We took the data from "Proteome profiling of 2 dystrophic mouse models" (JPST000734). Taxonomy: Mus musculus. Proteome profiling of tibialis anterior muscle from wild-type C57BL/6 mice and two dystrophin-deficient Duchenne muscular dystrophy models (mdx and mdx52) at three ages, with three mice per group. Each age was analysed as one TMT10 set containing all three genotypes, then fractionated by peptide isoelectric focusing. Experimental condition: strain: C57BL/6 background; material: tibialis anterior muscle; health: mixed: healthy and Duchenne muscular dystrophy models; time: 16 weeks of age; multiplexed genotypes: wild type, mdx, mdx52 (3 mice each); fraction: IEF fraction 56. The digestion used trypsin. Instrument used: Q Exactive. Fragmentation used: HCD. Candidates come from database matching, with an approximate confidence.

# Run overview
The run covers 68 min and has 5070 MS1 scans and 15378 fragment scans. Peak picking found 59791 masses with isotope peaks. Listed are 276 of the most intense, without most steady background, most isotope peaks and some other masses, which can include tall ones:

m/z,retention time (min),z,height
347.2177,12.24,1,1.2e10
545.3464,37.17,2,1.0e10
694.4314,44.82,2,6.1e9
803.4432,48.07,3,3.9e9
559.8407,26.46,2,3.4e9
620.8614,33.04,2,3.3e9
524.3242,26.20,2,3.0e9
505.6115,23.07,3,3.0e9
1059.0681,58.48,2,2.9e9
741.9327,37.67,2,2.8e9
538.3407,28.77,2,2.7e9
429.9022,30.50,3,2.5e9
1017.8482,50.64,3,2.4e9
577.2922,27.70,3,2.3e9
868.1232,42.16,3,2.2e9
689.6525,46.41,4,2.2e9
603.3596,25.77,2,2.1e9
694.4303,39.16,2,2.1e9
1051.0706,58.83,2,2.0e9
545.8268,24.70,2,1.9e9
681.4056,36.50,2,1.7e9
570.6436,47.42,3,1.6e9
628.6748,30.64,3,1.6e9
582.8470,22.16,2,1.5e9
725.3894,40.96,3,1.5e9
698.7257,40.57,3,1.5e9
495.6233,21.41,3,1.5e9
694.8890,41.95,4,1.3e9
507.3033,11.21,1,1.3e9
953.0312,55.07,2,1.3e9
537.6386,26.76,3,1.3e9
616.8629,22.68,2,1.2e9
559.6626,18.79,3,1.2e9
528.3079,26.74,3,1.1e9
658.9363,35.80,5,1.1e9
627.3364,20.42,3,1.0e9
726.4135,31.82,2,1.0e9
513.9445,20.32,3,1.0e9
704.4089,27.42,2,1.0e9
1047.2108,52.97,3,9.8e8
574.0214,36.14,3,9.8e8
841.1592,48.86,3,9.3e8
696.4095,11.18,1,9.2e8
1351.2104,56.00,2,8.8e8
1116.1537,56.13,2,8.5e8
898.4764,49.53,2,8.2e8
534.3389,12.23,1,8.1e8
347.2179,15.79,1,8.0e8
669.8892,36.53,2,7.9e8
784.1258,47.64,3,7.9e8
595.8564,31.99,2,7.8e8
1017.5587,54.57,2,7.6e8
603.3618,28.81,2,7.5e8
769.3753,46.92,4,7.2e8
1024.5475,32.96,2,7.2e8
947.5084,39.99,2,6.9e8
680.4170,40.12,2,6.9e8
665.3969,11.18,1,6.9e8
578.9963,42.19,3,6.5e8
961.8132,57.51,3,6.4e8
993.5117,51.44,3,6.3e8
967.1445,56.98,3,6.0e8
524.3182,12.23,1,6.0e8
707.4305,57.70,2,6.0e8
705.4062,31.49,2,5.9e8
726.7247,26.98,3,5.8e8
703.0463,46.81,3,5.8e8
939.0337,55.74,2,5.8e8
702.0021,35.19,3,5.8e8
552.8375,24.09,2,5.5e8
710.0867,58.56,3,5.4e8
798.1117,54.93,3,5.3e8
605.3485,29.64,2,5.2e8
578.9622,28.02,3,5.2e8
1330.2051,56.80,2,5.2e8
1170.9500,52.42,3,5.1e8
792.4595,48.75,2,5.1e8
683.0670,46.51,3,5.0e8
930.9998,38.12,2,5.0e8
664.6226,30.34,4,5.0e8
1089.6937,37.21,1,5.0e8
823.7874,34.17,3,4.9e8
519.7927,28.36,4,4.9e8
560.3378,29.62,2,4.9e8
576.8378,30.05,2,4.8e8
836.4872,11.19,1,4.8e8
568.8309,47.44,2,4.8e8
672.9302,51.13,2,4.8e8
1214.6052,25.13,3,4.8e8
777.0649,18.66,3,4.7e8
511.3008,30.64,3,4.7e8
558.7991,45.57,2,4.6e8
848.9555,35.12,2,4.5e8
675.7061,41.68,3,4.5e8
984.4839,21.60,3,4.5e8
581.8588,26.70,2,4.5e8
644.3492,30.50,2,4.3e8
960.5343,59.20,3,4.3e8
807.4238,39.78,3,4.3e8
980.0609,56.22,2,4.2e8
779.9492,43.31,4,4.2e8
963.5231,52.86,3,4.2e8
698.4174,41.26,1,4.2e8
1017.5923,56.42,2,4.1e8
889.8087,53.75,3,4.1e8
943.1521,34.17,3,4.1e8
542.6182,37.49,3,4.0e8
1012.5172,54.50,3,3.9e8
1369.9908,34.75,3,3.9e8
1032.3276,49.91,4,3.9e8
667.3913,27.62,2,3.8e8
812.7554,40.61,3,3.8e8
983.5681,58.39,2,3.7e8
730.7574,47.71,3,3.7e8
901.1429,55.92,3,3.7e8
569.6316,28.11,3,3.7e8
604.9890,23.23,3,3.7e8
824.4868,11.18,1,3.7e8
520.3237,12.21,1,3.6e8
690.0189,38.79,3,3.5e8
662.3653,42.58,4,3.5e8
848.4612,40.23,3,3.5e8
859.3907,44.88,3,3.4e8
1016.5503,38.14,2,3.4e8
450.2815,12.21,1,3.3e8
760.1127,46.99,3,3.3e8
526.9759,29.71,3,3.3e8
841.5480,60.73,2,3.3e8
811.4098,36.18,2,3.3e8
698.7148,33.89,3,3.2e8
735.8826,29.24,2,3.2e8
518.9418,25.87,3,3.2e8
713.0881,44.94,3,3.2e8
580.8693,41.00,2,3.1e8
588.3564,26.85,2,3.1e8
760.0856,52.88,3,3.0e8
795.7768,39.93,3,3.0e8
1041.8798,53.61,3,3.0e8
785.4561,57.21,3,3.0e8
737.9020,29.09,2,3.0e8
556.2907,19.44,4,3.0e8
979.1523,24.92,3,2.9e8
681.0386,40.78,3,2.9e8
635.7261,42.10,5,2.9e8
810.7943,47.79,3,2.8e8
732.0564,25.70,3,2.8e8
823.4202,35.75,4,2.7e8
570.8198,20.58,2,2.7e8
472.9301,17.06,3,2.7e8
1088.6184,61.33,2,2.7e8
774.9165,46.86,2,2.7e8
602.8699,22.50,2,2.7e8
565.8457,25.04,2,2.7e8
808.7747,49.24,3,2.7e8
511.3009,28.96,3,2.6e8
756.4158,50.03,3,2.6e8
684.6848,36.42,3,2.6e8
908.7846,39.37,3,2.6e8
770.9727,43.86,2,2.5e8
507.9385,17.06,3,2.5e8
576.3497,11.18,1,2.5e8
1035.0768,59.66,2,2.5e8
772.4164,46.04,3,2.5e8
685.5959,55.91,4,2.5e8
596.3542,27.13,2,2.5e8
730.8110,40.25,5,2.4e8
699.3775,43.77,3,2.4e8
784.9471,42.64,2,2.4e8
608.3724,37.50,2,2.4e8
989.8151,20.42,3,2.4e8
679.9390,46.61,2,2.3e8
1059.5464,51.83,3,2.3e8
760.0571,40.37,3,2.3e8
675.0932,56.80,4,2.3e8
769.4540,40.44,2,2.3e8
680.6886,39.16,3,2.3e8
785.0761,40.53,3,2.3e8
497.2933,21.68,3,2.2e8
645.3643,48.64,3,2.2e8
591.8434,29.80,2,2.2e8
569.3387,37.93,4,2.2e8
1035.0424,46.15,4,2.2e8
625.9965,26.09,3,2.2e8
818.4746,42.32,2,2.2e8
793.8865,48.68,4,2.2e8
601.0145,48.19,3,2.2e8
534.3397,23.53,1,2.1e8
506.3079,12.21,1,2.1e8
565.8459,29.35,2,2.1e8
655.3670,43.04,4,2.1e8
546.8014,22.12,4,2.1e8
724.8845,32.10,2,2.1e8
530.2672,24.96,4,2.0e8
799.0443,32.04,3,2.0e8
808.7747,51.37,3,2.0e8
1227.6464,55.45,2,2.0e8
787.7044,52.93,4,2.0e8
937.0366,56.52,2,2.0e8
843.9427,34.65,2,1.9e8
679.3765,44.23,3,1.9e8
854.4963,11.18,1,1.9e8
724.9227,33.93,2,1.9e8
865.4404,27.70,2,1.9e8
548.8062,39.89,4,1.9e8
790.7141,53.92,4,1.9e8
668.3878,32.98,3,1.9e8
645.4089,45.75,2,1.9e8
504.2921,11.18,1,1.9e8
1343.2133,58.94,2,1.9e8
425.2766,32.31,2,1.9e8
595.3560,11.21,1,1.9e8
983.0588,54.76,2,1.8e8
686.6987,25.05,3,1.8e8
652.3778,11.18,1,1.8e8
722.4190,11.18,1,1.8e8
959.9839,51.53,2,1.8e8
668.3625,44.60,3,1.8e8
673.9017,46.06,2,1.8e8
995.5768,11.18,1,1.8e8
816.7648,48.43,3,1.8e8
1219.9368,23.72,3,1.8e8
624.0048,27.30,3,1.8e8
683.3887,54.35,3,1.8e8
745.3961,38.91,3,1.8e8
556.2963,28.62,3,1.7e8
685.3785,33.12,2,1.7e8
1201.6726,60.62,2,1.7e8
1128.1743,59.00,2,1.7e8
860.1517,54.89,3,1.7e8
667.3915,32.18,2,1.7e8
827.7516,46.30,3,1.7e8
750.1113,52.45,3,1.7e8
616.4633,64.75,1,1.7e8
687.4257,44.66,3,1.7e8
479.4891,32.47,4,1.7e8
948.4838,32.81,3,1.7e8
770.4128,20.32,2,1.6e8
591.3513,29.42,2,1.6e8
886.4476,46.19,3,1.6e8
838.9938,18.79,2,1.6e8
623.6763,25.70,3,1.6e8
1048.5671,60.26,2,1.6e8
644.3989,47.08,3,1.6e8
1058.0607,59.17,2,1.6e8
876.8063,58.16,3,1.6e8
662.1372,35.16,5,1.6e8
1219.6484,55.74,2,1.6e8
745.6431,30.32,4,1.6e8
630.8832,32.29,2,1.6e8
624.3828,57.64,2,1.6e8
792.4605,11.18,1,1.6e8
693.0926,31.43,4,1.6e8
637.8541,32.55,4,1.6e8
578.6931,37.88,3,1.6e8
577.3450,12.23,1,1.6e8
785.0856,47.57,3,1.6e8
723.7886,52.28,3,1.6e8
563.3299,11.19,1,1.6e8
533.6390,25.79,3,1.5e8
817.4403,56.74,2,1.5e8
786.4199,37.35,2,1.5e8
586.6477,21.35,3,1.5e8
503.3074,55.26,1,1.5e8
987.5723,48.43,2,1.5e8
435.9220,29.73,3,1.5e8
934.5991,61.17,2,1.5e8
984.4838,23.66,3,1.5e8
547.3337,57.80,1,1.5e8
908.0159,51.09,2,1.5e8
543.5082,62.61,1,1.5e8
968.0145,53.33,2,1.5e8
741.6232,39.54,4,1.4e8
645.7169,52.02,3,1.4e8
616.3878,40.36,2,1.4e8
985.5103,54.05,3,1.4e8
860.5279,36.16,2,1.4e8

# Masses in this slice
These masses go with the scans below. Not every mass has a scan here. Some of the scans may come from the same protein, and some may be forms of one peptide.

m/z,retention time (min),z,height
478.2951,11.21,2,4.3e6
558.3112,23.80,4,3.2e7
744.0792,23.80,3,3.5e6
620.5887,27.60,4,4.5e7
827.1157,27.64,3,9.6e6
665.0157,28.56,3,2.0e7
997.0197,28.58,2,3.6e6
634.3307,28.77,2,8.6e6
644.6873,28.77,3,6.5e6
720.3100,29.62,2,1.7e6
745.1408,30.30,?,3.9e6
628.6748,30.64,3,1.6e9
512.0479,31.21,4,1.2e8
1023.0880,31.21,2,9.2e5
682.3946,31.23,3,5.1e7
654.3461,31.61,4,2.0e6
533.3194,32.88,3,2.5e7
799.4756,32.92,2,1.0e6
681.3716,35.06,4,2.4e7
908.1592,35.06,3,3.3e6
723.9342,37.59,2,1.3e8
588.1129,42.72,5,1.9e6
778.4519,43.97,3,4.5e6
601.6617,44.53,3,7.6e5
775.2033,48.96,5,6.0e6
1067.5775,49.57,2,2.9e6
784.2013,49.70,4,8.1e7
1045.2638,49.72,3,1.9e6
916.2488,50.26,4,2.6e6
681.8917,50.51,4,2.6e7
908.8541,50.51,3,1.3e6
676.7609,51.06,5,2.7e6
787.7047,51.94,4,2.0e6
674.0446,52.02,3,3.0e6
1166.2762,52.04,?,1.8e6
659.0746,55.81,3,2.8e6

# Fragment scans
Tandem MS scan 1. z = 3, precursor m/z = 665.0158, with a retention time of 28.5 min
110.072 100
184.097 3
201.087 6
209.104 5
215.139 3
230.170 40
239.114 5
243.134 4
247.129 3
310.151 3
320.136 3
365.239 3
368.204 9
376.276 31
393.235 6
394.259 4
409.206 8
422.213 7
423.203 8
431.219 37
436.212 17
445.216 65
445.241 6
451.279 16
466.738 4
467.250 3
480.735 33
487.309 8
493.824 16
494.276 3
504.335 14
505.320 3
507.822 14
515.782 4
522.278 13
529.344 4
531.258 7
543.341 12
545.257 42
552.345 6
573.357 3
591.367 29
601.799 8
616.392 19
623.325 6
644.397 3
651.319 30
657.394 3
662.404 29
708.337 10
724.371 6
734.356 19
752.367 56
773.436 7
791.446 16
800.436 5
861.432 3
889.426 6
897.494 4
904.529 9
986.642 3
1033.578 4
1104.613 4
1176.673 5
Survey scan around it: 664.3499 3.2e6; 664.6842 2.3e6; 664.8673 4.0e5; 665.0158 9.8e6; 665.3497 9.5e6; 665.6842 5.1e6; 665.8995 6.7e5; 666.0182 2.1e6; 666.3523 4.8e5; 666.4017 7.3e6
Identified fragments:
376.276: y1
504.335: y2
591.367: y3
662.404: y4
791.446: y5
904.529: y6
1033.578: y7
1104.613: y8
393.235: b1
522.278: b2
651.319: b3
752.367: b4
889.426: b5
445.216: b5 2+
480.735: b6 2+
545.257: b7 2+
601.799: b8 2+
487.309: y2-NH3
573.357: y3-H2O
644.397: y4-H2O
773.436: y5-H2O
734.356: b4-H2O
436.212: b5-H2O 2+
365.239: a1
623.325: a3
724.371: a4
861.432: a5
201.087: int AE
209.104: int HA
215.139: int EL-CO
239.114: int TH
243.134: int EL
310.151: int THA
110.072: imm. H
230.170: tag ion
Best candidate: (tmt)-YEETHAELEASQK(tmt)
How sure: 99%
Source protein: Myosin-1 (Myh1, Q5SX40) (or a close relative)

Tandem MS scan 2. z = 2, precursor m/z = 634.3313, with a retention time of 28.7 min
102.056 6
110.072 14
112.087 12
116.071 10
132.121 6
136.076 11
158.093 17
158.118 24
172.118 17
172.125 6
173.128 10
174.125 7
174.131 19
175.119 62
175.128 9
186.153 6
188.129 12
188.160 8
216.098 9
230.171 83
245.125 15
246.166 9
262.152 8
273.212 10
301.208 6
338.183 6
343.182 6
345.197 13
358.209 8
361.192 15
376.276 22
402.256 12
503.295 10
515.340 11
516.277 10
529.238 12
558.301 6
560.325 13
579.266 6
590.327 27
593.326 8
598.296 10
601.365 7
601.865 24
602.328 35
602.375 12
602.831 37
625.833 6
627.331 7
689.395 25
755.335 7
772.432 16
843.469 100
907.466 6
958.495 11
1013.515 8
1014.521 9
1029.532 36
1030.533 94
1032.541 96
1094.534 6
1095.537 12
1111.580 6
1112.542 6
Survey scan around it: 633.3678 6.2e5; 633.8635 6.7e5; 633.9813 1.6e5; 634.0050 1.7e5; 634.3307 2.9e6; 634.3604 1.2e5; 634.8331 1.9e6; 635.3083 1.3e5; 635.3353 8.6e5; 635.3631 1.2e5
Identified fragments:
175.119: y1
262.152: y2
503.295: y4
590.327: y5
689.395: y6
345.197: b1
579.266: b3
158.093: y1-NH3
245.125: y2-NH3
358.209: y3-NH3
112.087: imm. R-NH3
230.171: tag ion
Best candidate: (tmt)-DAM(diox)VSQLSR
How sure: 90%
Source protein: Myosin-4 (Myh4, Q5SX39)

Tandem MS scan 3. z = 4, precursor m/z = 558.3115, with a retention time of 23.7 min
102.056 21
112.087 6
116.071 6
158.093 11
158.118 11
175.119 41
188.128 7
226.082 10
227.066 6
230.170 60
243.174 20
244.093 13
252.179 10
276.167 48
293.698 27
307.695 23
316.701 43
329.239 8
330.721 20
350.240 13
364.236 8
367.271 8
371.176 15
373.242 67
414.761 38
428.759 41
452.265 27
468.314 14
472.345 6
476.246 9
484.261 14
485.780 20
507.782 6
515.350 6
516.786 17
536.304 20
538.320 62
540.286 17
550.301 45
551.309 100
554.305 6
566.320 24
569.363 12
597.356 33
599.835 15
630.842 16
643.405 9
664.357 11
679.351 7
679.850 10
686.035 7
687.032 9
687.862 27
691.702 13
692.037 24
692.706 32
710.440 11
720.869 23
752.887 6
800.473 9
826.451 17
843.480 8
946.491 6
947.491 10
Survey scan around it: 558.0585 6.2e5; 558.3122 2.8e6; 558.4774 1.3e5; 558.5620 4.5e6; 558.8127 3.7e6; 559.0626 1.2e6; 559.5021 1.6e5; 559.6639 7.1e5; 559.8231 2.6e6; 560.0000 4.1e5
Identified fragments:
175.119: y1
330.721: y3 2+
452.265: y5 2+
516.786: y6 2+
566.320: y7 2+
630.842: y8 2+
687.862: y9 2+
329.239: b1
243.174: b2 2+
307.695: b3 2+
364.236: b4 2+
428.759: b5 2+
485.780: b6 2+
550.301: b7 2+
599.835: b8 2+
664.357: b9 2+
686.035: b13 3+
158.093: y1-NH3
515.350: y2-NH3
643.405: y3-NH3
507.782: y6-H2O 2+
679.351: y9-NH3 2+
468.314: b2-NH3
597.356: b3-NH3
710.440: b4-NH3
102.056: imm. E
112.087: imm. R-NH3
230.170: tag ion
679.850: y9-NH3 2+ iso1
Best candidate: (tmt)-VRELENEVENEQK(tmt)R
How sure: 99%
Source protein: Myosin-4 (Myh4, Q5SX39)

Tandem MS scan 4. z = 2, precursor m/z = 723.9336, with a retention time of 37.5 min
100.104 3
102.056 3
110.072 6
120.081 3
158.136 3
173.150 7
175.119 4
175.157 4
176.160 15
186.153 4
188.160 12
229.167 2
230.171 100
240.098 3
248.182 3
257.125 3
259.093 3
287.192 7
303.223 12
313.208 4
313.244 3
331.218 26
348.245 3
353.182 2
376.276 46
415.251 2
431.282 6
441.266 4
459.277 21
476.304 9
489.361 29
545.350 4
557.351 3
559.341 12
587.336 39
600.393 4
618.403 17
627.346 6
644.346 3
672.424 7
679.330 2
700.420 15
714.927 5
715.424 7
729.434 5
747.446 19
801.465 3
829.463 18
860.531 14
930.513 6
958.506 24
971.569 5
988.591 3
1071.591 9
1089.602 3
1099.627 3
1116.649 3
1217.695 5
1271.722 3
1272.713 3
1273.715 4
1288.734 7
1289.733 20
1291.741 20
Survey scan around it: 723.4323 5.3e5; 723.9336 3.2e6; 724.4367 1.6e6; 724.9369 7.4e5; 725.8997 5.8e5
Identified fragments:
376.276: y1
489.361: y2
618.403: y3
747.446: y4
860.531: y5
988.591: y6
1116.649: y7
331.218: b1
459.277: b2
587.336: b3
700.420: b4
829.463: b5
958.506: b6
1071.591: b7
600.393: y3-H2O
729.434: y4-H2O
971.569: y6-NH3
1099.627: y7-NH3
441.266: b2-H2O
303.223: a1
431.282: a2
559.341: a3
672.424: a4
801.465: a5
930.513: a6
714.927: precursor-H2O 2+
715.424: precursor-NH3 2+
257.125: int QQ
259.093: int EE
102.056: imm. E
230.171: tag ion
Best candidate: (tmt)-TQQIEELK(tmt)
How sure: 50%
Also possible: (tmt)-TQQLEELK(tmt) 50%
Mass alone cannot separate the I and L versions.
Source protein: Myosin-4 (Myh4, Q5SX39) (or a close relative)

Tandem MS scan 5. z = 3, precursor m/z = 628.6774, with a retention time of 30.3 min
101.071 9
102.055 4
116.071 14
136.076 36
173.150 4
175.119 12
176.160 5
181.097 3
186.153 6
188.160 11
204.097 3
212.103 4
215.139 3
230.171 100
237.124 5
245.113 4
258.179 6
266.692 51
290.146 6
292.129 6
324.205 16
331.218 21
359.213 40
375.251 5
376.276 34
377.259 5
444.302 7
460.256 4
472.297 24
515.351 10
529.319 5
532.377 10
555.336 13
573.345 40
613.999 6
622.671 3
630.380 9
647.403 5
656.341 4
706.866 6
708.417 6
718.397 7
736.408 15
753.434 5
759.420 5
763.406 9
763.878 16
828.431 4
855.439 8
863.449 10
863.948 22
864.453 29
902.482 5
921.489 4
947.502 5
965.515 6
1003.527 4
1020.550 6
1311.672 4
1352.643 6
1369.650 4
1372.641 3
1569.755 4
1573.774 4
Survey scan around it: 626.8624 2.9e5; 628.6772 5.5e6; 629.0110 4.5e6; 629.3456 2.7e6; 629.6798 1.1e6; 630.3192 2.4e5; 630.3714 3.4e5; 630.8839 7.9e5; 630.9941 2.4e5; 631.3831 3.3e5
Identified fragments:
376.276: y1
532.377: y2
266.692: y2 2+
647.403: y3
324.205: y3 2+
460.256: y5 2+
1020.550: y6
1311.672: y8
656.341: y8 2+
706.866: y9 2+
763.406: y10 2+
359.213: b1
472.297: b2
573.345: b3
736.408: b4
965.515: b6
1352.643: b9
515.351: y2-NH3
258.179: y2-NH3 2+
630.380: y3-NH3
759.420: y4-NH3
902.482: y5-NH3
1003.527: y6-NH3
555.336: b3-H2O
718.397: b4-H2O
947.502: b6-H2O
331.218: a1
444.302: a2
708.417: a4
622.671: precursor-H2O 3+
215.139: int LT
245.113: int TE(me)
292.129: int YQ
101.071: imm. Q
102.055: imm. E
136.076: imm. Y
230.171: tag ion
Best candidate: (tmt)-ELTYQTE(me)EDRK(tmt)
How sure: 75%
Also possible: (tmt)-ELTYQTEE(me)DRK(tmt) 10%
The peaks do not settle the modification site.
Source protein: Myosin-4 (Myh4, Q5SX39) (or a close relative)

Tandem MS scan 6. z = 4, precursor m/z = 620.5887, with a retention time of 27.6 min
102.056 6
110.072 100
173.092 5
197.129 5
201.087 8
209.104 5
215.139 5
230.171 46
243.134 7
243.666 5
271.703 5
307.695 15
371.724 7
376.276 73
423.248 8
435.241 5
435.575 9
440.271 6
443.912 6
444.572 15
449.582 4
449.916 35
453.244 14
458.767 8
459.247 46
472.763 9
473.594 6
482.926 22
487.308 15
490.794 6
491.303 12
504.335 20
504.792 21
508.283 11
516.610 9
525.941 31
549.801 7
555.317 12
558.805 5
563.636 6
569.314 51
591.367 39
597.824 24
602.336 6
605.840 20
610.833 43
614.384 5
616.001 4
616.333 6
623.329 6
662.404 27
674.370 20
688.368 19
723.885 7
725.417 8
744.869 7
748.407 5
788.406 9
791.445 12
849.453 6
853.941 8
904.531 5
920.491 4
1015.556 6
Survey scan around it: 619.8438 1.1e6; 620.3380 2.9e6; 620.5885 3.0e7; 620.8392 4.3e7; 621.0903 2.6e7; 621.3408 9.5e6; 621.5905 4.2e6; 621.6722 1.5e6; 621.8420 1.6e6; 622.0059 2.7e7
Against scan 1, this peptide measures about 486.30 Da heavier. Recurring here: that scan's y1, y2, y3, y4, y5 and y6. Moved by the same mass, divided by the ion's charge: scan 1's b5 2+ to 688.368 (b7 2+ here), b6 2+ to 723.885 (b8 2+ here), b7 2+ to 788.406 (b9 2+ here).
Identified fragments:
376.276: y1
504.335: y2
591.367: y3
662.404: y4
791.445: y5
904.531: y6
440.271: b3 2+
504.792: b4 2+
569.314: b5 2+
688.368: b7 2+
459.247: b7 3+
723.885: b8 2+
482.926: b8 3+
788.406: b9 2+
525.941: b9 3+
563.636: b10 3+
487.308: y2-NH3
1015.556: y7-H2O
508.283: y7-H2O 2+
610.833: b6-H2O 2+
616.333: precursor-NH3 4+
173.092: int AE-CO
201.087: int AE
209.104: int HA
215.139: int EL-CO
243.134: int EL
102.056: imm. E
110.072: imm. H
230.171: tag ion
Best candidate: (tmt)-Q(deam)K(tmt)YEETHAELEASQK(tmt)
How sure: 98%
Source protein: Myosin-1 (Myh1, Q5SX40) (or a close relative)

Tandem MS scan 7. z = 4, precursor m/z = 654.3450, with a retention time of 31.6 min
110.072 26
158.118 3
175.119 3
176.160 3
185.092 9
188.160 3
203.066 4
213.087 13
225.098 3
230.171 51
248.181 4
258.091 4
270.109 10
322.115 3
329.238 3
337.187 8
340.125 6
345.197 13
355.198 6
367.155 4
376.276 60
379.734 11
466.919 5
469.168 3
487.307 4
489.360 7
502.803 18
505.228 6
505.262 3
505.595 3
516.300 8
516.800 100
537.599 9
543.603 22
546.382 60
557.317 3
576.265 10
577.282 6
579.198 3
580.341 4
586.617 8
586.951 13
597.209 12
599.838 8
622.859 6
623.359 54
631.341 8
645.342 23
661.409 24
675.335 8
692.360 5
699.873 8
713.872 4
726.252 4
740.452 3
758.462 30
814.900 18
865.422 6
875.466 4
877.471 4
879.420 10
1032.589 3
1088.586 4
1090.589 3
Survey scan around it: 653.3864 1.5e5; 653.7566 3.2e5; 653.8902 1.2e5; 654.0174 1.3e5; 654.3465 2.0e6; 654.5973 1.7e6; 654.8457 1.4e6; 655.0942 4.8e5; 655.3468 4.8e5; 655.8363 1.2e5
Identified fragments:
376.276: y1
489.360: y2
546.382: y3
661.409: y4
758.462: y5
379.734: y5 2+
345.197: b1
505.228: b2
576.265: b3
675.335: b4
1032.589: b5
516.800: b5 2+
645.342: b7 2+
713.872: b8 2+
505.262: b9 3+
814.900: b10 2+
543.603: b10 3+
879.420: b11 2+
586.617: b11 3+
740.452: y5-H2O
185.092: int PD-CO
203.066: int SD
213.087: int PD
225.098: int HS
258.091: int PC(cam)
270.109: int PDG
322.115: int HSD-H2O
340.125: int HSD
469.168: int HSDE
597.209: int PC(cam)HSD
726.252: int PC(cam)HSDE
110.072: imm. H
230.171: tag ion
505.595: b9 3+ iso1
586.951: b11 3+ iso1
Best candidate: (tmt)-DC(cam)AVK(tmt)PC(cam)HSDEVPDGIK(tmt)
How sure: 99%
Source protein: ERO1-like protein alpha (Ero1a, Q8R180)

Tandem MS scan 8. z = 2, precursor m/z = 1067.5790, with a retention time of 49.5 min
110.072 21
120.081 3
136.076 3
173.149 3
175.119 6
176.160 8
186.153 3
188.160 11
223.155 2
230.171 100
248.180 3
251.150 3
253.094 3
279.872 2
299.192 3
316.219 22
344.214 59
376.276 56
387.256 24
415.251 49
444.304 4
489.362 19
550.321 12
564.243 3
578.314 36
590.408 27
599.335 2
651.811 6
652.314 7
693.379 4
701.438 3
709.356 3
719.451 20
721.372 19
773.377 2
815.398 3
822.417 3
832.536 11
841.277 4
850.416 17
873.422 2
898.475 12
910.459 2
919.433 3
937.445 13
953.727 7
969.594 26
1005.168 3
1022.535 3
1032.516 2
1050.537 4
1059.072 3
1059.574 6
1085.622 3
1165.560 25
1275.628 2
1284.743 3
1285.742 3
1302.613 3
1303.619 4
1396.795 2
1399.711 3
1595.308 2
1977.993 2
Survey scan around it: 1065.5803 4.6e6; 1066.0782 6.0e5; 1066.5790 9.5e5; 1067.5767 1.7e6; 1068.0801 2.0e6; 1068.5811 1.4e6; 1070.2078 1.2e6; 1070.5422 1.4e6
Identified fragments:
376.276: y1
489.362: y2
590.408: y3
719.451: y4
832.536: y5
969.594: y6
1284.743: y9
344.214: b1
415.251: b2
578.314: b3
721.372: b4
850.416: b5
937.445: b6
1050.537: b7
1165.560: b8
1302.613: b9
651.811: b9 2+
701.438: y4-H2O
919.433: b6-H2O
1032.516: b7-H2O
316.219: a1
387.256: a2
550.321: a3
693.379: a4
822.417: a5
1022.535: a7
1059.072: precursor-NH3 2+
223.155: int HL-CO
251.150: int HL
253.094: int DH
110.072: imm. H
136.076: imm. Y
230.171: tag ion
652.314: b9 2+ iso1
1059.574: precursor-NH3 2+ iso1
1285.742: y9 iso1
1303.619: b9 iso1
Best candidate: (tmt)-NAYE(me)ESLDHLETLK(tmt)
How sure: 90%
Source protein: Myosin-1 (Myh1, Q5SX40)

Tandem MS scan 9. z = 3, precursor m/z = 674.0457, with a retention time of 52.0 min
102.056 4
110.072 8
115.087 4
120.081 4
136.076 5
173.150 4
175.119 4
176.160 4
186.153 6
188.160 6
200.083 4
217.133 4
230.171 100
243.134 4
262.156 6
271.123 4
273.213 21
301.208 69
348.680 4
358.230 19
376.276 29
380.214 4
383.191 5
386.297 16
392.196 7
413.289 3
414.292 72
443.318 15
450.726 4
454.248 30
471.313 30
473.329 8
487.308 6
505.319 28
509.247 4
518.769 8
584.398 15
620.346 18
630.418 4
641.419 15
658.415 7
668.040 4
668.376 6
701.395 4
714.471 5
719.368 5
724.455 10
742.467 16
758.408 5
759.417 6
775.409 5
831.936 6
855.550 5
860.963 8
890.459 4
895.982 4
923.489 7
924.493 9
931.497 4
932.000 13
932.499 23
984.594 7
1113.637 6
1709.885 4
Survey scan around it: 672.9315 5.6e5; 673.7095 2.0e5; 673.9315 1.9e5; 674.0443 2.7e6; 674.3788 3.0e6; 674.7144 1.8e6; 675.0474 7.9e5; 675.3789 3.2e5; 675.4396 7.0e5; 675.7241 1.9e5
Identified fragments:
376.276: y1
505.319: y2
620.346: y3
454.248: y5 2+
518.769: y6 2+
775.409: y11 2+
301.208: b1
358.230: b2
471.313: b3
584.398: b4
641.419: b5
742.467: b6
855.550: b7
984.594: b8
1113.637: b9
758.408: b12 2+
487.308: y2-H2O
759.417: y4-NH3
380.214: y4-NH3 2+
890.459: y5-NH3
724.455: b6-H2O
273.213: a1
443.318: a3
714.471: a6
668.040: precursor-H2O 3+
243.134: int LE
102.056: imm. E
230.171: tag ion
668.376: precursor-H2O 3+ iso1
Best candidate: (tmt)-AGLLGTLEEMRDEK(tmt)
How sure: 99%
Source protein: Myosin-4 (Myh4, Q5SX39)

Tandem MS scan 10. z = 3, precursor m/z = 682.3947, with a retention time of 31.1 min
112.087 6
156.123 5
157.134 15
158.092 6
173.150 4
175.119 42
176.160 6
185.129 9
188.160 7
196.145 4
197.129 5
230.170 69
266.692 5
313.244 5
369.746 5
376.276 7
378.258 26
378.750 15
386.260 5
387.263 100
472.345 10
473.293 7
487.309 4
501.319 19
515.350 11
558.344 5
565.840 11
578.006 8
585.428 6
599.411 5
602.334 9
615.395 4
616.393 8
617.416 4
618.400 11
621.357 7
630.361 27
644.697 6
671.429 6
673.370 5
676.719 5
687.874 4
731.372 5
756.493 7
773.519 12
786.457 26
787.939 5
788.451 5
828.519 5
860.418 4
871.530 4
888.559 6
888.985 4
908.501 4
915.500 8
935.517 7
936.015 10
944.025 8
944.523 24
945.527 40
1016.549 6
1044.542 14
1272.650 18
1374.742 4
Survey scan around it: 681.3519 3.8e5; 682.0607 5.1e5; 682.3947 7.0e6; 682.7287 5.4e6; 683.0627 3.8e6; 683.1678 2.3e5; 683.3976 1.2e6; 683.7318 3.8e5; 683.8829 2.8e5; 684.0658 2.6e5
Identified fragments:
175.119: y1
266.692: y2 2+
773.519: y4
387.263: y4 2+
501.319: y6 2+
565.840: y7 2+
630.361: y8 2+
1374.742: y9
687.874: y9 2+
578.006: y10 3+
644.697: y12 3+
185.129: b2
671.429: b4
786.457: b5
915.500: b6
1044.542: b7
1272.650: b9
158.092: y1-NH3
515.350: y2-NH3
756.493: y4-NH3
378.750: y4-NH3 2+
621.357: y8-H2O 2+
157.134: a2
1016.549: a7
676.719: precursor-NH3 3+
473.293: int K(tmt)D
487.309: int EK(tmt)
558.344: int AEK(tmt)
599.411: int QLK(tmt)
602.334: int EK(tmt)D
673.370: int AEK(tmt)D
112.087: imm. R-NH3
230.170: tag ion
Best candidate: IAEK(tmt)DEEIDQLK(tmt)R
How sure: 99%
Source protein: Myosin-4 (Myh4, Q5SX39) (or a close relative)

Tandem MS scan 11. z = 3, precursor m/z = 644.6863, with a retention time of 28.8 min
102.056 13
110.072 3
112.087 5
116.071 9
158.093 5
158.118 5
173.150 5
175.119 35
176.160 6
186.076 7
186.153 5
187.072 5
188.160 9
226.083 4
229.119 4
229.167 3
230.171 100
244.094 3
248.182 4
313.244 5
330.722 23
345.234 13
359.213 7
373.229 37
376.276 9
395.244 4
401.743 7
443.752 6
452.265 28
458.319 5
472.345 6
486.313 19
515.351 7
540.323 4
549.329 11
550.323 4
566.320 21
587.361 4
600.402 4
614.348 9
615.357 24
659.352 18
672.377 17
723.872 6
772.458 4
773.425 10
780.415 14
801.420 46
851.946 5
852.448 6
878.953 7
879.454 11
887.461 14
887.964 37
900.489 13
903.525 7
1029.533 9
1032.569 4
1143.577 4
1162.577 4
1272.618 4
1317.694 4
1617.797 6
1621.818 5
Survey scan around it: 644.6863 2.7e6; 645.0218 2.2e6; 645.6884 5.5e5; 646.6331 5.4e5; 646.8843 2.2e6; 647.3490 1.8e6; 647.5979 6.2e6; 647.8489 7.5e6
Identified fragments:
175.119: y1
330.722: y3 2+
395.244: y4 2+
903.525: y5
452.265: y5 2+
1032.569: y6
566.320: y7 2+
1317.694: y9
659.352: y9 2+
723.872: y10 2+
780.415: y11 2+
373.229: b1
486.313: b2
615.357: b3
672.377: b4
801.420: b5
900.489: b6
1029.533: b7
1143.577: b8
1272.618: b9
158.093: y1-NH3
515.351: y2-NH3
772.458: y4-NH3
443.752: y5-NH3 2+
345.234: a1
458.319: a2
587.361: a3
773.425: a5
187.072: int EG
226.083: int EN-H2O
229.119: int EV
244.094: int EN
102.056: imm. E
112.087: imm. R-NH3
230.171: tag ion
Best candidate: (tmt)-E(me)LEGEVENEQK(tmt)R
How sure: 90%
Source protein: Myosin-1 (Myh1, Q5SX40) (or a close relative)

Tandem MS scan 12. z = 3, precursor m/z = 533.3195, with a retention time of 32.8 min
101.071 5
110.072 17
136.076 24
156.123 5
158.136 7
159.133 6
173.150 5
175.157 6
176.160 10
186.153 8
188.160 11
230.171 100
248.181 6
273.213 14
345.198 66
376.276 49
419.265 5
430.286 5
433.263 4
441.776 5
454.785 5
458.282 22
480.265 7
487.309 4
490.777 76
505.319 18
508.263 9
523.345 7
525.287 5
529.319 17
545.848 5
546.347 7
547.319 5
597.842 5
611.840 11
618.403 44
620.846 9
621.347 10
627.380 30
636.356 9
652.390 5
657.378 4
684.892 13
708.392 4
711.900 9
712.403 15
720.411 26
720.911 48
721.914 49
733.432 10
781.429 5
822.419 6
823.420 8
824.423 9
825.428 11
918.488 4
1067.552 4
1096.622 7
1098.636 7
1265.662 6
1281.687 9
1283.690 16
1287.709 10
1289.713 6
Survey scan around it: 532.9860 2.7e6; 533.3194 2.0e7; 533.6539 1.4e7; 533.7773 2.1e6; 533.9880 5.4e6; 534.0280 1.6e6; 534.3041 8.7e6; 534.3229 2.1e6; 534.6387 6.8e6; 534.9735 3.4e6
Identified fragments:
376.276: y1
505.319: y2
618.403: y3
733.432: y4
545.848: y5 2+
627.380: y6 2+
345.198: b1
508.263: b2
433.263: b3 2+
490.777: b4 2+
547.319: b5 2+
611.840: b6 2+
487.309: y2-H2O
480.265: a2
636.356: int YK(tmt)D
136.076: imm. Y
230.171: tag ion
Best candidate: (tmt)-DYK(tmt)DLEK(tmt)
How sure: 99%
Source protein: Mitochondrial transcription rescue factor 1 (Mtres1, Q9CQF4)

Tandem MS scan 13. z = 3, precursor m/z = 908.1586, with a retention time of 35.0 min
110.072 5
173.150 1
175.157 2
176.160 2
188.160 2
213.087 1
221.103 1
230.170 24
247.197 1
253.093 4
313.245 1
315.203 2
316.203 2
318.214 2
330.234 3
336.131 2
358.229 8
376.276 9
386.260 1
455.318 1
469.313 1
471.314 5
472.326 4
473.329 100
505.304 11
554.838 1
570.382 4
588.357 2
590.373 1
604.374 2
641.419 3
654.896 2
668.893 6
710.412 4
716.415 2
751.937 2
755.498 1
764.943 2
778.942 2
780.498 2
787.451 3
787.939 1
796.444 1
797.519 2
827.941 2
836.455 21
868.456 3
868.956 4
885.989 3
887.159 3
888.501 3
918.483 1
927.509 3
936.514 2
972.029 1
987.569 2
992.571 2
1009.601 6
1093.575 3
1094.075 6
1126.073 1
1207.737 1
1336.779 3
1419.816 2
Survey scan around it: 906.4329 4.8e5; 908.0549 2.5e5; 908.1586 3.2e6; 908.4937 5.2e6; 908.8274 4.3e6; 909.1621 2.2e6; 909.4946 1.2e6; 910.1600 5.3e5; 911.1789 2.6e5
Identified fragments:
376.276: y1
473.329: y2
588.357: y3
716.415: y4
787.451: y5
888.501: y6
987.569: y7
358.229: b1
471.314: b2
570.382: b3
641.419: b4
797.519: b5
1009.601: b7
505.304: b7 2+
554.838: b8 2+
1207.737: b9
604.374: b9 2+
1336.779: b10
668.893: b10 2+
868.456: b13 2+
455.318: y2-H2O
780.498: b5-NH3
992.571: b7-NH3
1419.816: b11-CH4SO
330.234: a1
213.087: int PD
253.093: int HD
110.072: imm. H
230.170: tag ion
868.956: b13 2+ iso1
Best candidate: (tmt)-QLVARPDVVEM(ox)HDVTAQDPK(tmt)
How sure: 99%
Source protein: Splicing factor 3B subunit 2 (Sf3b2, Q3UJB0)

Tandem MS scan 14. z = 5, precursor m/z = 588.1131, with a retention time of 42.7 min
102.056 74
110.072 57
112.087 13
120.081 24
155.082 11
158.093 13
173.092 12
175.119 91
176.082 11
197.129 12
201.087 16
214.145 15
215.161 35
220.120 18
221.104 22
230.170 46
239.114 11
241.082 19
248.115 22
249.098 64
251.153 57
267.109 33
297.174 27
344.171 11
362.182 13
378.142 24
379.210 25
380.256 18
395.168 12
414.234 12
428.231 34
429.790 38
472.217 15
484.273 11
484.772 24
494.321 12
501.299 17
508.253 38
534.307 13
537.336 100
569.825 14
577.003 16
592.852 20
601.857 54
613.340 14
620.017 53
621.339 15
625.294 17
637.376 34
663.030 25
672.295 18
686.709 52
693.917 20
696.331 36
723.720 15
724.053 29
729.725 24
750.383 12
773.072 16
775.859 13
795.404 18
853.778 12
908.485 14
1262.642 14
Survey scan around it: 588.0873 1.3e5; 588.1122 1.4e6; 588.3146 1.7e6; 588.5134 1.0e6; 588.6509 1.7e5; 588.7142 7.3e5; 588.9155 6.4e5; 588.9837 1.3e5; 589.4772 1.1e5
Identified fragments:
175.119: y1
380.256: y4 2+
429.790: y5 2+
537.336: y7 2+
601.857: y8 2+
637.376: y9 2+
693.917: y10 2+
577.003: y13 3+
620.017: y14 3+
663.030: y15 3+
686.709: y16 3+
729.725: y17 3+
379.210: b3
508.253: b4
621.339: b5
750.383: b6
775.859: b13 2+
158.093: y1-NH3
592.852: y8-H2O 2+
362.182: b3-NH3
173.092: int EA-CO
201.087: int EA
239.114: int HE-CO
249.098: int HE-H2O
267.109: int HE
395.168: int QHE
472.217: int ERAD
102.056: imm. E
110.072: imm. H
112.087: imm. R-NH3
230.170: tag ion
Best candidate: IQHELEEAEERADIAESQVNK(tmt)LR
How sure: 50%
Also possible: LQHELEEAEERADIAESQVNK(tmt)LR 50%
Mass alone cannot separate the I and L versions.
Source protein: Myosin-4 (Myh4, Q5SX39) (or a close relative)

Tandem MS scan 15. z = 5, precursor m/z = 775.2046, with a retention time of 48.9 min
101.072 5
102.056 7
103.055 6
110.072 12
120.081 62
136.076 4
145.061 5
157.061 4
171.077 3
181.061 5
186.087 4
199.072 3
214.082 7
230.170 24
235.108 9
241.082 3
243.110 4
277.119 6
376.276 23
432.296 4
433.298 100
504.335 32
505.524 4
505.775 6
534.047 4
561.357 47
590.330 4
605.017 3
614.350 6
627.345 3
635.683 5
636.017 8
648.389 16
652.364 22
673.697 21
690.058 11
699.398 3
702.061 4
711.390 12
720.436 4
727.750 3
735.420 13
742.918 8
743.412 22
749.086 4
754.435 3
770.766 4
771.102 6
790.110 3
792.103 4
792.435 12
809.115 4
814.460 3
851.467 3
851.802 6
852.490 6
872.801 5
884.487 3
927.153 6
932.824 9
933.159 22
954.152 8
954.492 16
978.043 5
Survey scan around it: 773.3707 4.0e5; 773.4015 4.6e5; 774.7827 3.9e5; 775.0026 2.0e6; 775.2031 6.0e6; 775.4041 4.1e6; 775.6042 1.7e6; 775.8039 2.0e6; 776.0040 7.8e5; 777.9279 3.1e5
Identified fragments:
376.276: y1
433.298: y2
504.335: y3
561.357: y4
648.389: y5
735.420: y6
884.487: b10 2+
635.683: b11 3+
673.697: b12 3+
711.390: b13 3+
749.086: b14 3+
792.103: b15 3+
872.801: b18 3+
954.152: b20 3+
145.061: int SG
186.087: int GQ
243.110: int GGQ
277.119: int FE
101.072: imm. Q
102.056: imm. E
110.072: imm. H
120.081: imm. F
136.076: imm. Y
230.170: tag ion
636.017: b11 3+ iso1
792.435: b15 3+ iso1
954.492: b20 3+ iso1
Best candidate: (tmt)-M(ox)RLEK(tmt)EIETYHNLLEGGQEDFESSGAGK(tmt) via the M+1 peak
How sure: 95%
Source protein: Keratin, type I cytoskeletal 9 (KRT9, P35527, Homo sapiens) (or a close relative), a common contaminant

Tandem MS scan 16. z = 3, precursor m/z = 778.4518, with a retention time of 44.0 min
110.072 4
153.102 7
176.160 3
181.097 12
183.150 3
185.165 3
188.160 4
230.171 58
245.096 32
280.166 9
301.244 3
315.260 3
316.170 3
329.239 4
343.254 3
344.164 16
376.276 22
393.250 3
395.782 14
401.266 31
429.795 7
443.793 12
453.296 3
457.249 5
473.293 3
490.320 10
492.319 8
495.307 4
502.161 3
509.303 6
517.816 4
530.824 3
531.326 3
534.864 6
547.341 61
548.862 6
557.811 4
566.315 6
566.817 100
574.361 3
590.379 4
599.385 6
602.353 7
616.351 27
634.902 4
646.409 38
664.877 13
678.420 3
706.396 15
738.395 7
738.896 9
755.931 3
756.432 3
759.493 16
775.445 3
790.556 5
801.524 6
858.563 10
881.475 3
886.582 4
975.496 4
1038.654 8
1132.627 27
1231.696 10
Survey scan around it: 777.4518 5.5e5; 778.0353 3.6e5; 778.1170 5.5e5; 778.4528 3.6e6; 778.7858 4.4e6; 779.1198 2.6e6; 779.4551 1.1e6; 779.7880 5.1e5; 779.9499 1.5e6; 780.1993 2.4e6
Identified fragments:
376.276: y1
490.320: y2
547.341: y3
646.409: y4
759.493: y5
858.563: y6
329.239: b1
801.524: b3
401.266: b3 2+
509.303: b5 2+
1132.627: b6
566.817: b6 2+
1231.696: b7
616.351: b7 2+
664.877: b8 2+
738.395: b9 2+
473.293: y2-NH3
1038.654: y8-CH4SO
557.811: b6-H2O 2+
301.244: a1
245.096: int PM(ox)
344.164: int VPM(ox)
457.249: int PM(ox)VL
230.171: tag ion
738.896: b9 2+ iso1
Best candidate: (tmt)-VK(tmt)DSEDVPM(ox)VLVGNK(tmt)
How sure: 99%
Source protein: GTPase KRas (Kras, P32883)

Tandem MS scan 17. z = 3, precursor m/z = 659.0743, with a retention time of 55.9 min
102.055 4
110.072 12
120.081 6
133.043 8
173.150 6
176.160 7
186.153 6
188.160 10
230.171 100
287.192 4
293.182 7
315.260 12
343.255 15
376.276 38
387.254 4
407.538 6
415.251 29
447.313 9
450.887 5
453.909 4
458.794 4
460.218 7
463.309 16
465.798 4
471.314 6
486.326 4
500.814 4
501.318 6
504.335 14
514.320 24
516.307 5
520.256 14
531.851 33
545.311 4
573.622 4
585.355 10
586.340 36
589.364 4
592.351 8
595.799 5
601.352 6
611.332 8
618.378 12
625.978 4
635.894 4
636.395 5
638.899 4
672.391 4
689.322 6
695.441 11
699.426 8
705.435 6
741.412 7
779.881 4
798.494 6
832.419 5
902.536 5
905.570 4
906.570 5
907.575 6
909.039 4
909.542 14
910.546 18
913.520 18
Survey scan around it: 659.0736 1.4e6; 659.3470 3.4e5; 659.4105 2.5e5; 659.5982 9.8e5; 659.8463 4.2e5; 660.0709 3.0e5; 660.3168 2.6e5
Identified fragments:
376.276: y1
463.309: y2
592.351: y3
705.435: y4
531.851: y5 2+
589.364: y6 2+
638.899: y7 2+
695.441: y8 2+
343.255: b1
471.314: b2
586.340: b3
699.426: b4
798.494: b5
913.520: b6
635.894: b7 2+
315.260: a1
230.171: tag ion
636.395: b7 2+ iso1
Best candidate: (tmt)-LQDLVDK(tmt)LQ(deam)SK(tmt)
How sure: 99%
Source protein: Myosin-1 (Myh1, Q5SX40)

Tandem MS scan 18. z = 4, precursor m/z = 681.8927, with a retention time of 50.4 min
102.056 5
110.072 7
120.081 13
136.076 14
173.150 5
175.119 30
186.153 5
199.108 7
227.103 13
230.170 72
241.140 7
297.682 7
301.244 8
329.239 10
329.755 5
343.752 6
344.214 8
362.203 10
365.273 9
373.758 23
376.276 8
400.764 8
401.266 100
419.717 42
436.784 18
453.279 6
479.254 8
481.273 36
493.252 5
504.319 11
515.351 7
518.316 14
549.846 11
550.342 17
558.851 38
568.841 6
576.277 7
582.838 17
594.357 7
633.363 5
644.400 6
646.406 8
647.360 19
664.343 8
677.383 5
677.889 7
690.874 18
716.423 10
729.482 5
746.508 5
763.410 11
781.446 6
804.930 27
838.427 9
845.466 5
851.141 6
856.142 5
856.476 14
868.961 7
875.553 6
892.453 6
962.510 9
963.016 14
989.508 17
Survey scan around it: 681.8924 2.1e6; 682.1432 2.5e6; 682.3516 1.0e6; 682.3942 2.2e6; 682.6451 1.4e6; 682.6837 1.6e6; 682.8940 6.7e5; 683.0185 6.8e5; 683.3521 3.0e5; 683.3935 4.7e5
Identified fragments:
175.119: y1
746.508: y4
373.758: y4 2+
875.553: y5
558.851: y7 2+
716.423: y10 2+
845.466: y12 2+
962.510: y14 2+
329.239: b1
343.752: b2 2+
401.266: b3 2+
436.784: b4 2+
518.316: b5 2+
582.838: b6 2+
647.360: b7 2+
690.874: b8 2+
804.930: b10 2+
868.961: b11 2+
515.351: y2-NH3
729.482: y4-NH3
549.846: y7-H2O 2+
550.342: y7-NH3 2+
301.244: a1
677.383: precursor-H2O 4+
102.056: imm. E
136.076: imm. Y
230.170: tag ion
963.016: y14 2+ iso1
Best candidate: (tmt)-VK(tmt)N(deam)AYEESLDQLETLK(tmt)R
How sure: 99%
Source protein: Myosin-4 (Myh4, Q5SX39)

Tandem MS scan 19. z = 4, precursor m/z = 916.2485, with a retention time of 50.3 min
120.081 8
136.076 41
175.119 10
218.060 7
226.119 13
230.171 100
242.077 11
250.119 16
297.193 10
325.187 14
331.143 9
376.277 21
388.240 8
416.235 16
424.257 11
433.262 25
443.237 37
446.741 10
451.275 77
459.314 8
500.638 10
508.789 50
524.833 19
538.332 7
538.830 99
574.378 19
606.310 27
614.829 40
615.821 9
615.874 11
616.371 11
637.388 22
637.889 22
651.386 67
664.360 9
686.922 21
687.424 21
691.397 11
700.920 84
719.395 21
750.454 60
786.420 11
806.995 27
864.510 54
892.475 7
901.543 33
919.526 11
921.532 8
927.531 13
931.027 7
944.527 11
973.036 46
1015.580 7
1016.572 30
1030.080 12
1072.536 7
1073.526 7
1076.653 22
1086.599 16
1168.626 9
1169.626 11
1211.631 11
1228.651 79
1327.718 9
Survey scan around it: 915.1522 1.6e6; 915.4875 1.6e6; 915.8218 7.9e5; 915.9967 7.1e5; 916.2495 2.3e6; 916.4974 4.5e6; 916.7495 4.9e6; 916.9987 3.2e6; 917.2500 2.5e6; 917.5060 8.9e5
Identified fragments:
175.119: y1
443.237: y4
901.543: y6
451.275: y6 2+
1016.572: y7
508.789: y7 2+
1228.651: y9
614.829: y9 2+
1327.718: y10
664.360: y10 2+
416.235: b2
606.310: b3
719.395: b4
1076.653: b5
538.830: b5 2+
651.386: b8 2+
700.920: b9 2+
750.454: b10 2+
806.995: b11 2+
864.510: b12 2+
944.527: b13 2+
973.036: b14 2+
1086.599: b16 2+
1211.631: y9-NH3
1073.526: y17-NH3 2+
388.240: a2
691.397: a4
218.060: int C(cam)G
226.119: int PGA
325.187: int PGAV
331.143: int C(cam)GI
424.257: int PGAVV
459.314: int TK(tmt)
786.420: int PDDTK(tmt)
136.076: imm. Y
230.171: tag ion
Best candidate: (tmt)-GEW(kyn)IK(tmt)PGAVVIDC(cam)GINYVPDDTK(tmt)PNGR
How sure: 90%
Source protein: C-1-tetrahydrofolate synthase, cytoplasmic (Mthfd1, Q922D8)

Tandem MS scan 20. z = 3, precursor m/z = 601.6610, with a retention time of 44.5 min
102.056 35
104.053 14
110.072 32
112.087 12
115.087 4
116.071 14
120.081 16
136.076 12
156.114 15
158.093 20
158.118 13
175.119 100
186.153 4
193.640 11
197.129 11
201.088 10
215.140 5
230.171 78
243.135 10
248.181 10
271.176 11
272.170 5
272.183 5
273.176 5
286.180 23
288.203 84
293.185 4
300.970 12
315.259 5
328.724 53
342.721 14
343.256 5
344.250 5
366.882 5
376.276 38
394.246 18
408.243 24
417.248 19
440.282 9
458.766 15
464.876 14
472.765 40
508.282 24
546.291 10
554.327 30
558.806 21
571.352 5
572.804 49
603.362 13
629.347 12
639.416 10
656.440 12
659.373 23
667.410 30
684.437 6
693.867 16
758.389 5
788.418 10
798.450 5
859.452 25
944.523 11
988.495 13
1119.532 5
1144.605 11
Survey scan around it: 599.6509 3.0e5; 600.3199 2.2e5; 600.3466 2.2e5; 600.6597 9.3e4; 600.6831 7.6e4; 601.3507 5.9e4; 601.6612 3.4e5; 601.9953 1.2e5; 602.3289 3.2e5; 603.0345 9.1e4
Identified fragments:
175.119: y1
288.203: y2
417.248: y3
546.291: y4
659.373: y5
788.418: y6
859.452: y7
988.495: y8
1119.532: y9
193.640: b1 2+
571.352: b3
286.180: b3 2+
684.437: b4
342.721: b4 2+
408.243: b5 2+
944.523: b6
472.765: b6 2+
508.282: b7 2+
1144.605: b8
572.804: b8 2+
629.347: b9 2+
693.867: b10 2+
758.389: b11 2+
158.093: y1-NH3
271.176: y2-NH3
440.282: b2-NH3
554.327: b3-NH3
667.410: b4-NH3
798.450: b5-NH3
656.440: a4
201.088: int Q(deam)A
215.140: int EI-CO
243.135: int EI
102.056: imm. E
104.053: imm. M
112.087: imm. R-NH3
230.171: tag ion
Best candidate: (tmt)-RANLMQ(deam)AEIEELR
How sure: 99%
Source protein: Myosin-4 (Myh4, Q5SX39)

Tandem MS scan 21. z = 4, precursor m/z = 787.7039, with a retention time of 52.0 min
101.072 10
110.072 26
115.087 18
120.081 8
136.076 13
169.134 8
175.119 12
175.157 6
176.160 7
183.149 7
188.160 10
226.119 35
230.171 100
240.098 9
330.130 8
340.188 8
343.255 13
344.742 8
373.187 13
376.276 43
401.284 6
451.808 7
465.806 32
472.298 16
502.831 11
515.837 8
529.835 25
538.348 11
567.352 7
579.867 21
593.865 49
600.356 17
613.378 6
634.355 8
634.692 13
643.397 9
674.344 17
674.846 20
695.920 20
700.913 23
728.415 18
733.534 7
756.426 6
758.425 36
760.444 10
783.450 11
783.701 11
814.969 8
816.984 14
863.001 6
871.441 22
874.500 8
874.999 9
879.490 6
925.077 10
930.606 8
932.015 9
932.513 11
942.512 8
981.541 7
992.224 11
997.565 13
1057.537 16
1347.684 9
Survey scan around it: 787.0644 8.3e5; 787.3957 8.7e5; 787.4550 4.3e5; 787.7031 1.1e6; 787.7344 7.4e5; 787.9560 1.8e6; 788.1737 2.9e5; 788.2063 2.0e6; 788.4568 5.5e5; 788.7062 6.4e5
Identified fragments:
376.276: y1
733.534: y2
502.831: y4 2+
567.352: y5 2+
695.920: y8 2+
760.444: y9 2+
816.984: y10 2+
874.500: y11 2+
932.015: y12 2+
981.541: y13 2+
344.742: b2 2+
401.284: b3 2+
930.606: b4
465.806: b4 2+
529.835: b5 2+
593.865: b6 2+
643.397: b7 2+
700.913: b8 2+
758.425: b9 2+
814.969: b10 2+
879.490: b11 2+
942.512: b13-H2O 2+
783.450: precursor-NH3 4+
330.130: int VDD
101.072: imm. Q
230.171: tag ion
783.701: precursor-NH3 4+ iso1
874.999: y11 2+ iso1
932.513: y12 2+ iso1
Best candidate: (tmt)-TK(tmt)LEQQVDDLEGSLEQE(me)K(tmt)K(tmt)
How sure: 75%
Also possible: (tmt)-TK(tmt)LEQQVDDLEGSLE(me)QEK(tmt)K(tmt) 15%
The peaks do not settle the modification site.
Source protein: Myosin-4 (Myh4, Q5SX39) (or a close relative)

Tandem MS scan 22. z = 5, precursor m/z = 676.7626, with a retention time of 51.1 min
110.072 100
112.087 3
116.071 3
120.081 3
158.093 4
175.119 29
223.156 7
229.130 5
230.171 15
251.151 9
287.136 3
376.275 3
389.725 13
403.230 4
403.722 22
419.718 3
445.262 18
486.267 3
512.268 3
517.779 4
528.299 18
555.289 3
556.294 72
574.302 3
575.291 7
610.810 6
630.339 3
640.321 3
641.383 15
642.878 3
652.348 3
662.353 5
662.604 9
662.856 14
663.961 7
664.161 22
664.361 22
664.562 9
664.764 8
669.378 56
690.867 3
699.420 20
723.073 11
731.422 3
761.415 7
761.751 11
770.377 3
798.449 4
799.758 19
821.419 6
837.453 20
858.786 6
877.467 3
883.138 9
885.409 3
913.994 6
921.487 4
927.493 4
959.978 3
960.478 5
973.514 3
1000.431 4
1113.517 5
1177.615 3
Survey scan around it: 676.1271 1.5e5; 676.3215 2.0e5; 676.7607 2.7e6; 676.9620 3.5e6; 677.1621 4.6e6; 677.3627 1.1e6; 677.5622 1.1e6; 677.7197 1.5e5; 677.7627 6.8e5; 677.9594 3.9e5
Identified fragments:
175.119: y1
403.230: y3
731.422: y10 2+
858.786: y20 3+
556.294: b3
669.378: b4
403.722: b5 2+
517.779: b7 2+
575.291: b8 2+
610.810: b9 2+
959.978: b15 2+
640.321: b15 3+
158.093: y1-NH3
287.136: y2-NH3
486.267: y4-CH4SO
798.449: y7-CH4SO
927.493: y8-CH4SO
699.420: y10-CH4SO 2+
652.348: b4-NH3
528.299: a3
641.383: a4
663.961: precursor-CH4SO 5+
223.156: int LH-CO
251.151: int LH
110.072: imm. H
112.087: imm. R-NH3
230.171: tag ion
664.161: precursor-CH4SO 5+ iso1
664.361: precursor-CH4SO 5+ iso2
664.562: precursor-CH4SO 5+ iso3
960.478: b15 2+ iso1
Best candidate: (tmt)-D(-h2o)TQLHLDDALRGQEDLK(tmt)EQLAM(ox)VER
How sure: 35%
Also possible: (tmt)-DT(-h2o)QLHLDDALRGQEDLK(tmt)EQLAM(ox)VER 5%
The peaks do not settle the modification site.
Source protein: Myosin-1 (Myh1, Q5SX40) (or a close relative), if the peptide is right

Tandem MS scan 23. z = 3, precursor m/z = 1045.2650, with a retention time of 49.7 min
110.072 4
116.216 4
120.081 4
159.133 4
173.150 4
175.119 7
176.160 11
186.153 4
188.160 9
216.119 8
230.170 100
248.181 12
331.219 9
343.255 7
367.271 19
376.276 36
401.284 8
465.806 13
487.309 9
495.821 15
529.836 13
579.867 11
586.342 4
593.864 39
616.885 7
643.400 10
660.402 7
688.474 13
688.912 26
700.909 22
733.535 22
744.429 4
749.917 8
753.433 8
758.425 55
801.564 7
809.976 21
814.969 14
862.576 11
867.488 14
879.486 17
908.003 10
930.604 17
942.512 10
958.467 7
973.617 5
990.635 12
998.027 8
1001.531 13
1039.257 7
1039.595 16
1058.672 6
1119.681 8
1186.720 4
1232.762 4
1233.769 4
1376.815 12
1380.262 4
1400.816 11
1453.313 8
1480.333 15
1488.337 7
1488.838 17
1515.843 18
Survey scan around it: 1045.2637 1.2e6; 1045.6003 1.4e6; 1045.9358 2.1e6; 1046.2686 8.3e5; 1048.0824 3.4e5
Identified fragments:
376.276: y1
733.535: y2
367.271: y2 2+
862.576: y3
990.635: y4
495.821: y4 2+
1119.681: y5
1232.762: y6
616.885: y6 2+
660.402: y7 2+
1376.815: y8
688.912: y8 2+
753.433: y9 2+
809.976: y10 2+
867.488: y11 2+
331.219: b1
688.474: b2
801.564: b3
401.284: b3 2+
930.604: b4
465.806: b4 2+
1058.672: b5
529.836: b5 2+
1186.720: b6
593.864: b6 2+
643.400: b7 2+
1400.816: b8
700.909: b8 2+
1515.843: b9
758.425: b9 2+
814.969: b10 2+
879.486: b11 2+
908.003: b12 2+
973.617: y4-NH3
487.309: y4-NH3 2+
1488.838: y9-NH3
744.429: y9-H2O 2+
749.917: b9-NH3 2+
942.512: b13-H2O 2+
1039.257: precursor-H2O 3+
1039.595: precursor-NH3 3+
230.170: tag ion
1233.769: y6 iso1
Best candidate: (tmt)-TK(tmt)LEQQVDDLEGSLEQEK(tmt)K(tmt)
How sure: 99%
Source protein: Myosin-4 (Myh4, Q5SX39) (or a close relative)

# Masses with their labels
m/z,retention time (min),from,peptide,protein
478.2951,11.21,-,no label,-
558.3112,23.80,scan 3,(tmt)-VRELENEVENEQK(tmt)R,Myh4
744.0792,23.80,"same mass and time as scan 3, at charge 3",(tmt)-VRELENEVENEQK(tmt)R,Myh4
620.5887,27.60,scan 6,(tmt)-Q(deam)K(tmt)YEETHAELEASQK(tmt),Myh1 (or a close relative)
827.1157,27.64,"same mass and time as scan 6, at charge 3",(tmt)-Q(deam)K(tmt)YEETHAELEASQK(tmt),Myh1 (or a close relative)
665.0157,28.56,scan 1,(tmt)-YEETHAELEASQK(tmt),Myh1 (or a close relative)
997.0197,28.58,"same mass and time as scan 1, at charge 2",(tmt)-YEETHAELEASQK(tmt),Myh1 (or a close relative)
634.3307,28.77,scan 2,(tmt)-DAM(diox)VSQLSR,Myh4
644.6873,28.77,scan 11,(tmt)-E(me)LEGEVENEQK(tmt)R,Myh1 (or a close relative)
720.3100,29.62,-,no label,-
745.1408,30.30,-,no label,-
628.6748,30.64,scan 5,(tmt)-ELTYQTE(me)EDRK(tmt) (site uncertain),Myh4 (or a close relative)
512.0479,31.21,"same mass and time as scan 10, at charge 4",IAEK(tmt)DEEIDQLK(tmt)R,Myh4 (or a close relative)
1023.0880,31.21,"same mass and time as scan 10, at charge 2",IAEK(tmt)DEEIDQLK(tmt)R,Myh4 (or a close relative)
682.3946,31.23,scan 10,IAEK(tmt)DEEIDQLK(tmt)R,Myh4 (or a close relative)
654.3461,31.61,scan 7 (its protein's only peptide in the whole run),(tmt)-DC(cam)AVK(tmt)PC(cam)HSDEVPDGIK(tmt),Ero1a (rests on one peptide)
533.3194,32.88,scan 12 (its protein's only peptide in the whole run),(tmt)-DYK(tmt)DLEK(tmt),Mtres1 (rests on one peptide)
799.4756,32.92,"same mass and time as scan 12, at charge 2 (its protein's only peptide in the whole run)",(tmt)-DYK(tmt)DLEK(tmt),Mtres1 (rests on one peptide)
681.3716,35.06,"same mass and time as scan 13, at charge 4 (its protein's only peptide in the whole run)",(tmt)-QLVARPDVVEM(ox)HDVTAQDPK(tmt),Sf3b2 (rests on one peptide)
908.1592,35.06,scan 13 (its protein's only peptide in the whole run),(tmt)-QLVARPDVVEM(ox)HDVTAQDPK(tmt),Sf3b2 (rests on one peptide)
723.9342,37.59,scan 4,(tmt)-TQQIEELK(tmt) (I or L uncertain),Myh4 (or a close relative)
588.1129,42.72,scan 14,IQHELEEAEERADIAESQVNK(tmt)LR (I or L uncertain),Myh4 (or a close relative)
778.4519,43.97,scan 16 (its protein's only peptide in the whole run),(tmt)-VK(tmt)DSEDVPM(ox)VLVGNK(tmt),Kras (rests on one peptide)
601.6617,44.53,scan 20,(tmt)-RANLMQ(deam)AEIEELR,Myh4
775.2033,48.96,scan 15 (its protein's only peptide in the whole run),(tmt)-M(ox)RLEK(tmt)EIETYHNLLEGGQEDFESSGAGK(tmt) via the M+1 peak,"KRT9 of Homo sapiens (or a close relative), a contaminant (rests on one peptide)"
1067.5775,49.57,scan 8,(tmt)-NAYE(me)ESLDHLETLK(tmt),Myh1
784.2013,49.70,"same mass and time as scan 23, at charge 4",(tmt)-TK(tmt)LEQQVDDLEGSLEQEK(tmt)K(tmt),Myh4 (or a close relative)
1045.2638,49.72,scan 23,(tmt)-TK(tmt)LEQQVDDLEGSLEQEK(tmt)K(tmt),Myh4 (or a close relative)
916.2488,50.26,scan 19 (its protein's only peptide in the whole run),(tmt)-GEW(kyn)IK(tmt)PGAVVIDC(cam)GINYVPDDTK(tmt)PNGR,Mthfd1 (rests on one peptide)
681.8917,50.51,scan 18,(tmt)-VK(tmt)N(deam)AYEESLDQLETLK(tmt)R,Myh4
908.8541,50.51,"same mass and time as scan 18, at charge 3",(tmt)-VK(tmt)N(deam)AYEESLDQLETLK(tmt)R,Myh4
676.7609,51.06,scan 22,(tmt)-D(-h2o)TQLHLDDALRGQEDLK(tmt)EQLAM(ox)VER (only a guess),"Myh1 (or a close relative), if the peptide is right"
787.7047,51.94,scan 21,(tmt)-TK(tmt)LEQQVDDLEGSLEQE(me)K(tmt)K(tmt) (site uncertain),Myh4 (or a close relative)
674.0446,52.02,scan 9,(tmt)-AGLLGTLEEMRDEK(tmt),Myh4
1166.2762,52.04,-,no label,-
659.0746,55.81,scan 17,(tmt)-LQDLVDK(tmt)LQ(deam)SK(tmt),Myh1

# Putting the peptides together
- Scans 1, 6, 8, 11 and 17: 5 peptides of Myosin-1 (Myh1, Q5SX40). These scans cover residues 1465-1479, 1493-1506, 1828-1839 and 1871-1881 of its 1942 residues. 3 of the peptides could also come from a close relative. Scan 22 may belong here too.
- Scans 2, 3, 4, 5, 9, 10, 14, 18, 20, 21 and 23: 10 peptides of Myosin-4 (Myh4, Q5SX39). These scans cover residues 771-784, 1029-1047, 1299-1307, 1313-1320, 1488-1504, 1580-1592, 1681-1693, 1823-1836, 1853-1863 and 1903-1925 of its 1939 residues. 5 of the peptides could also come from a close relative.